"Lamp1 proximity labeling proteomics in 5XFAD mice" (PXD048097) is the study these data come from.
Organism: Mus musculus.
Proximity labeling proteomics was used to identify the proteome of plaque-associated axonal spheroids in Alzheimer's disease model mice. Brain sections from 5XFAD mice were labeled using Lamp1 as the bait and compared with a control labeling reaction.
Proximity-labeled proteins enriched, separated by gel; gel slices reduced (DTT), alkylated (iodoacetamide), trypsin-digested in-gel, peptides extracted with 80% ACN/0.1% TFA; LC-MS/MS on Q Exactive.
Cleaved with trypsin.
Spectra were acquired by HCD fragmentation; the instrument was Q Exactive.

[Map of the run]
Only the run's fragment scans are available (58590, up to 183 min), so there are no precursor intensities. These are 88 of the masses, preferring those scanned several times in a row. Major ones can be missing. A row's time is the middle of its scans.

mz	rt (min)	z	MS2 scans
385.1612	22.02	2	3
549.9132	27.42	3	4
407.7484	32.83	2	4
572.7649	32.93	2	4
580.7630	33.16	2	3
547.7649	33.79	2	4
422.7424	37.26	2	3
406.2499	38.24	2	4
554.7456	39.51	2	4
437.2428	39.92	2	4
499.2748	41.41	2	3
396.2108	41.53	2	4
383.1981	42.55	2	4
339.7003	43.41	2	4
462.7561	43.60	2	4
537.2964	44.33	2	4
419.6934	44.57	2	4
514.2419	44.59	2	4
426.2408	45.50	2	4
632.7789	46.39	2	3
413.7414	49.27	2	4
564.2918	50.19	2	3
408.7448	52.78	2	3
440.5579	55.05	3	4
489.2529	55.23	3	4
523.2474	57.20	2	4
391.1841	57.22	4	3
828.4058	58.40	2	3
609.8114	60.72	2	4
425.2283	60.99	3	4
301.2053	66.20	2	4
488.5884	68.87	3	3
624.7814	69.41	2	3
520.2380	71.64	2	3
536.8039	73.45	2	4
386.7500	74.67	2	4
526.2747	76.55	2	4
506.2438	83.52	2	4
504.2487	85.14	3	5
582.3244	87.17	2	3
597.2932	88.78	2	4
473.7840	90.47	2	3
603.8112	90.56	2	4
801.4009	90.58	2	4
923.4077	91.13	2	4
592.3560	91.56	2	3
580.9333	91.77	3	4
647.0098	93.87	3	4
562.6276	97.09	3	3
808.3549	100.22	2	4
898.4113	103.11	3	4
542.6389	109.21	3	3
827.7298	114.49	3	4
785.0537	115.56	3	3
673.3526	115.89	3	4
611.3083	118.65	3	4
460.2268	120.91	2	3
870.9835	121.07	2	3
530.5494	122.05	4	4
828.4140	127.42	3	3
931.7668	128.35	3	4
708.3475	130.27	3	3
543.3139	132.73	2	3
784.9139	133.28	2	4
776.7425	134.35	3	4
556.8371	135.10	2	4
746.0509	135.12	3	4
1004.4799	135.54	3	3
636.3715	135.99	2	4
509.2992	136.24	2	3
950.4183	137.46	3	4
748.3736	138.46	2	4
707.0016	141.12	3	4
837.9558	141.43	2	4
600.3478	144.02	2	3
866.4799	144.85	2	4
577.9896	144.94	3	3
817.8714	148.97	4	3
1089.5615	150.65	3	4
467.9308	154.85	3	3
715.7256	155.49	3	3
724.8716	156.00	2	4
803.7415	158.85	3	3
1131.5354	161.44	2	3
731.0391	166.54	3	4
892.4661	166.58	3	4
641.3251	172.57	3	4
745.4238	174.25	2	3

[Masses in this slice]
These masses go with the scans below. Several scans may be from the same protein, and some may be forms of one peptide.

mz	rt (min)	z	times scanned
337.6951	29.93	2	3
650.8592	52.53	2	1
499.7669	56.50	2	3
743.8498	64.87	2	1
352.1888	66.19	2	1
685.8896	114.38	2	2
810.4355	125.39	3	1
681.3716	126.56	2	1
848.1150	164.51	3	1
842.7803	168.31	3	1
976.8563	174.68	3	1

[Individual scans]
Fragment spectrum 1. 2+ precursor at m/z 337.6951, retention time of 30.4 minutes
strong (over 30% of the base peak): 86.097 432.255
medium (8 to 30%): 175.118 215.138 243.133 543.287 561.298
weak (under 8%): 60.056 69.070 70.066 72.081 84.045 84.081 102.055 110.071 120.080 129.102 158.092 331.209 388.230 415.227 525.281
Suggested sequence: ITGANAK 0.75 or another sequence or form 0.25
Marked peaks: 84.081 is immonium K-17, 86.097 is immonium L/I, 129.102 is y1-18, 215.138 is b2, 543.287 is y6-18, 561.298 is y6

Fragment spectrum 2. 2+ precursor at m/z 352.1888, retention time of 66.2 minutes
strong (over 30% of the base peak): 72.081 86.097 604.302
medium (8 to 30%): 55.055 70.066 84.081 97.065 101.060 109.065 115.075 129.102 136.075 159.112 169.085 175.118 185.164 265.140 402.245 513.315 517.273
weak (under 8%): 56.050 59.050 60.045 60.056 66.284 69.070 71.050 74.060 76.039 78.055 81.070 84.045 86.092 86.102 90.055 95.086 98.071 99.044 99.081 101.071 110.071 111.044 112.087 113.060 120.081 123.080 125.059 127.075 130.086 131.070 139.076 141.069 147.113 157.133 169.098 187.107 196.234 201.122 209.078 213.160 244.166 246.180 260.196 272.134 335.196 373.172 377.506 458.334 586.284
Suggested sequence: not identified

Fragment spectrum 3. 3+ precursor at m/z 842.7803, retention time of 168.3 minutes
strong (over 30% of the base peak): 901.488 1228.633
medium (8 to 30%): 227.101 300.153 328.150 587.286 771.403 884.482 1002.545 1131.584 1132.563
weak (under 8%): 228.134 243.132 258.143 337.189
Suggested sequence: MGVEAVIALLEATPETPAC[+57.0215]VVSLR 0.90
Marked peaks: 227.101 is int PE, 243.132 is int LE, 300.153 is int VEA, 328.150 is int TPE, 587.286 is b6, 771.403 is b8, 884.482 is b9, 901.488 is y8, 1002.545 is y9, 1131.584 is y10, 1228.633 is y11

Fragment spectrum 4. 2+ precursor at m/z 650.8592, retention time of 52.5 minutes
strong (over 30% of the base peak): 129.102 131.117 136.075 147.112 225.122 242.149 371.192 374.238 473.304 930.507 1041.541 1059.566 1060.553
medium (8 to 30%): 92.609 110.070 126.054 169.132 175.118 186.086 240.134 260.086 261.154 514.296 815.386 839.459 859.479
Suggested sequence: IQEAGTEVVK[+27.9949]AK 0.90
Marked peaks: 129.102 is y1-18, 147.112 is y1, 225.122 is b2-17, 242.149 is b2, 371.192 is b3, 374.238 is y3, 473.304 is y4, 859.479 is y8, 930.507 is y9, 1041.541 is y10-18, 1059.566 is y10

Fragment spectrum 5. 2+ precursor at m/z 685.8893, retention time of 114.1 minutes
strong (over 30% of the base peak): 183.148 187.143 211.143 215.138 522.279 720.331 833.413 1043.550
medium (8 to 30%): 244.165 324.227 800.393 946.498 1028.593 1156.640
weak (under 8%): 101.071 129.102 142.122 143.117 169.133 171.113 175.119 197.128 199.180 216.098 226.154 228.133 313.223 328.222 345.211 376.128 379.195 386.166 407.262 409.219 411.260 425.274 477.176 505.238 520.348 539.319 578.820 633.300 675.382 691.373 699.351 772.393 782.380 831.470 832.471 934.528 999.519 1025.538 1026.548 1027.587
Suggested sequence: TIIPLISQC[+57.0215]TPK 0.99
Marked peaks: 101.071 is immonium Q, 129.102 is y1-18, 183.148 is int IP-28, 187.143 is a2, 197.128 is b2-18, 211.143 is int IP, 215.138 is b2, 216.098 is int SQ, 226.154 is y2-18, 244.165 is y2, 324.227 is int IIP, 328.222 is b3, 345.211 is y3, 376.128 is int SQC[+57.0215], 407.262 is b4-18, 411.260 is int PLIS, 425.274 is b4, 477.176 is int SQC[+57.0215]T, 505.238 is y4, 520.348 is b5-18, 522.279 is y9(2+), 539.319 is int PLISQ, 578.820 is y10(2+), 633.300 is y5, 699.351 is int PLISQC[+57.0215], 720.331 is y6, 833.413 is y7, 946.498 is y8, 1025.538 is y9-18, 1026.548 is y9-18 iso1, 1043.550 is y9, 1156.640 is y10

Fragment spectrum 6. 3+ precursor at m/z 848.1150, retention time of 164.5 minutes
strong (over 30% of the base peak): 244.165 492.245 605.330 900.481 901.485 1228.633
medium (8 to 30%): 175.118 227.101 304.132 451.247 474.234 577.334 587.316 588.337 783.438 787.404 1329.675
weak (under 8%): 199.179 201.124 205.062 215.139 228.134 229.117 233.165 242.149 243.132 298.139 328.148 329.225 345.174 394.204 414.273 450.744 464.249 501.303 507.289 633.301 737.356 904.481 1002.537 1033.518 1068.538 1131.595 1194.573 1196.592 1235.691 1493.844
Against scan 3, the neutral mass is about 16.00 Da heavier. Recurring here: that scan's y8, y9, y10 and y11. Shifted by that mass: that scan's b8 to 787.404, b9 to 900.481.
Suggested sequence: M[+15.9949]GVEAVIALLEATPETPAC[+57.0215]VVSLR 0.90
Marked peaks: 175.118 is y1, 201.124 is int SL, 205.062 is b2, 215.139 is int LE-28, 227.101 is int PE, 229.117 is int VE, 243.132 is int LE, 304.132 is b3, 328.148 is int TPE, 394.204 is y7-17(2+), 451.247 is y8(2+), 787.404 is b8, 900.481 is b9, 901.485 is y8, 1002.537 is y9, 1131.595 is y10, 1228.633 is y11, 1329.675 is y12

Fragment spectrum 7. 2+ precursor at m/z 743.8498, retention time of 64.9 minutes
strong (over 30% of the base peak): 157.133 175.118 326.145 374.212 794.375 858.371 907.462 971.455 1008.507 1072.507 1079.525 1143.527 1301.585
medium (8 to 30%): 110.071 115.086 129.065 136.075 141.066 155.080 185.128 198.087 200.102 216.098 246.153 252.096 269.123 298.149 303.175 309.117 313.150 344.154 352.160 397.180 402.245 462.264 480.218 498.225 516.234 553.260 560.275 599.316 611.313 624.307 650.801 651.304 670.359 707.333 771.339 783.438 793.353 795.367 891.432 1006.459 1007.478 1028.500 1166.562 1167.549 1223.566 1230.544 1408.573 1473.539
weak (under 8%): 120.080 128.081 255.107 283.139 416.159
Suggested sequence: AGAGSATLSM[+31.9898]AYAGAR 0.90
Marked peaks: 129.065 is b2, 136.075 is immonium Y, 175.118 is y1, 198.087 is int AGS-18, 200.102 is b3, 216.098 is int AGS, 246.153 is y2, 303.175 is y3, 326.145 is b5-18, 344.154 is b5, 374.212 is y4, 397.180 is b6-18, 498.225 is b7-18, 516.234 is b7, 611.313 is b8-18, 771.339 is y7, 858.371 is y8, 971.455 is y9, 1072.507 is y10, 1143.527 is y11

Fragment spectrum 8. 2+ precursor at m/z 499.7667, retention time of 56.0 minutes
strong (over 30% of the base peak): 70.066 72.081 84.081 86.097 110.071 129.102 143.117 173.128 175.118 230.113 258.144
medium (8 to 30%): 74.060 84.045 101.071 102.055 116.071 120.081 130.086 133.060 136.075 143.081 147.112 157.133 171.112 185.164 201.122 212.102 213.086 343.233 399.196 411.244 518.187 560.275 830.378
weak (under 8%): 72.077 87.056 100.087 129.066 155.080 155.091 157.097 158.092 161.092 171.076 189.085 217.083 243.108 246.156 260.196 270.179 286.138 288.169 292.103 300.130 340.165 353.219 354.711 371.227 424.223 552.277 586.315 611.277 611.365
Suggested sequence: unassigned

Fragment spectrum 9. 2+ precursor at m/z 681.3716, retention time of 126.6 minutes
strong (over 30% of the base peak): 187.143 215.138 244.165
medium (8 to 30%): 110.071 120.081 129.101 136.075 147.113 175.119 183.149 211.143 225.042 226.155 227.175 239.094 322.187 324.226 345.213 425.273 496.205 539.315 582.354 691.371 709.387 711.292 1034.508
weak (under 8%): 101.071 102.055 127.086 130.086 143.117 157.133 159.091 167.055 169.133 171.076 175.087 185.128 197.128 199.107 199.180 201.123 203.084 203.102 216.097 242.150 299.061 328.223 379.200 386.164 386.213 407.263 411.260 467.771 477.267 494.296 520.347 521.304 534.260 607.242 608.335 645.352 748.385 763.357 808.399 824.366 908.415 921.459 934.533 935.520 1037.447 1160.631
Relative to scan 5, this peptide measures about 9.04 Da lighter. Shared peaks include that scan's b2, b3, b4, y2 and y3. Shifted by that mass: that scan's y4 to 496.205, y6 to 711.292, y7 to 824.366, y9 to 1034.508.
Suggested sequence: TIIPLISQC[+47.9847]TPK 0.90
Marked peaks: 101.071 is immonium Q, 129.101 is y1-18, 130.086 is y1-17, 147.113 is y1, 183.149 is int IP-28, 187.143 is a2, 197.128 is b2-18, 199.107 is int TP, 199.180 is int II-28, 201.123 is int IS, 211.143 is int IP, 215.138 is b2, 216.097 is int SQ, 226.155 is y2-18, 227.175 is int II, 244.165 is y2, 324.226 is int IIP, 328.223 is b3, 345.213 is y3, 407.263 is b4-18, 411.260 is int PLIS, 425.273 is b4, 496.205 is y4, 520.347 is b5-18, 539.315 is int PLISQ, 607.242 is y5-17, 711.292 is y6, 824.366 is y7, 1034.508 is y9

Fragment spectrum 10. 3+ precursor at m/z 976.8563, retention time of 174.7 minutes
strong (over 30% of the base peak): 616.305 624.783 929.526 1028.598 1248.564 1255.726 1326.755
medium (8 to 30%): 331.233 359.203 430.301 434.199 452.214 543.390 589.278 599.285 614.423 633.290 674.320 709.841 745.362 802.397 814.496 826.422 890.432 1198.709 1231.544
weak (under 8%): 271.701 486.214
Suggested sequence: VAGM[+15.9949]LQNFEGNAVAAIAGGLVDAEALVALK 0.90
Marked peaks: 331.233 is y3, 430.301 is y4, 543.390 is y5, 599.285 is b6-17, 614.423 is y6, 616.305 is b6, 814.496 is y8, 929.526 is y9, 1028.598 is y10, 1198.709 is y12, 1231.544 is b12-17, 1248.564 is b12, 1255.726 is y13, 1326.755 is y14

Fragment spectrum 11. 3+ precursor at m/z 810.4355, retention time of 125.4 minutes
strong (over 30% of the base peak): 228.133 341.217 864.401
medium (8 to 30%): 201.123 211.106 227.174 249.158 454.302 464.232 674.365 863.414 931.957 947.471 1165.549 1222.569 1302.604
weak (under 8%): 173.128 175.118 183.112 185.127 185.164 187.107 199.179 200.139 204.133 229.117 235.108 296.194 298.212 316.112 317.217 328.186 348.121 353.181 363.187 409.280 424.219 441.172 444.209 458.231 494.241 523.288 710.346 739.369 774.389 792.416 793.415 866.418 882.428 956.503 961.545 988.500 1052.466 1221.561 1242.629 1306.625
Suggested sequence: LNIIIVSEGAIDM[+15.9949]QNKPITSEK 0.90
Marked peaks: 185.127 is int AI, 187.107 is int VS, 199.179 is int II-28, 200.139 is a2, 201.123 is int ID-28, 211.106 is b2-17, 227.174 is int II, 228.133 is b2, 229.117 is int ID, 341.217 is b3, 363.187 is y3, 454.302 is b4, 464.232 is y4, 674.365 is y6, 774.389 is y14(2+), 882.428 is y16(2+), 931.957 is y17(2+), 956.503 is y18-64(2+), 988.500 is y18(2+), 1242.629 is y11-64, 1306.625 is y11

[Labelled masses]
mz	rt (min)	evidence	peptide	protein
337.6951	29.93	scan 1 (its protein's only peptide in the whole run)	ITGANAK (uncertain)	Ehd3 (or a close relative), if the peptide is right (rests on one peptide)
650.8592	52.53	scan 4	IQEAGTEVVK[+27.9949]AK	Mdh2
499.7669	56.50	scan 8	unlabelled	-
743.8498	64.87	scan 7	AGAGSATLSM[+31.9898]AYAGAR	Mdh2
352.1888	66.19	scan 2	unlabelled	-
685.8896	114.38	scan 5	TIIPLISQC[+57.0215]TPK	Mdh2
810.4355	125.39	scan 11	LNIIIVSEGAIDM[+15.9949]QNKPITSEK	Pfkp
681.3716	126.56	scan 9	TIIPLISQC[+47.9847]TPK	Mdh2
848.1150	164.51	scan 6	M[+15.9949]GVEAVIALLEATPETPAC[+57.0215]VVSLR	Pfkp
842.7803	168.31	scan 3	MGVEAVIALLEATPETPAC[+57.0215]VVSLR	Pfkp
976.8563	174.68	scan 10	VAGM[+15.9949]LQNFEGNAVAAIAGGLVDAEALVALK	Ndufs1

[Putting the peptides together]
- Scans 3, 6 and 11: 2 peptides of ATP-dependent 6-phosphofructokinase, platelet type (Pfkp, Q9WUA3). These scans cover residues 265-286 and 324-347 of its 784 residues.
- Scans 4, 5, 7 and 9: 3 peptides of Malate dehydrogenase, mitochondrial (Mdh2, P08249). These scans cover residues 204-215 and 230-257 of its 338 residues.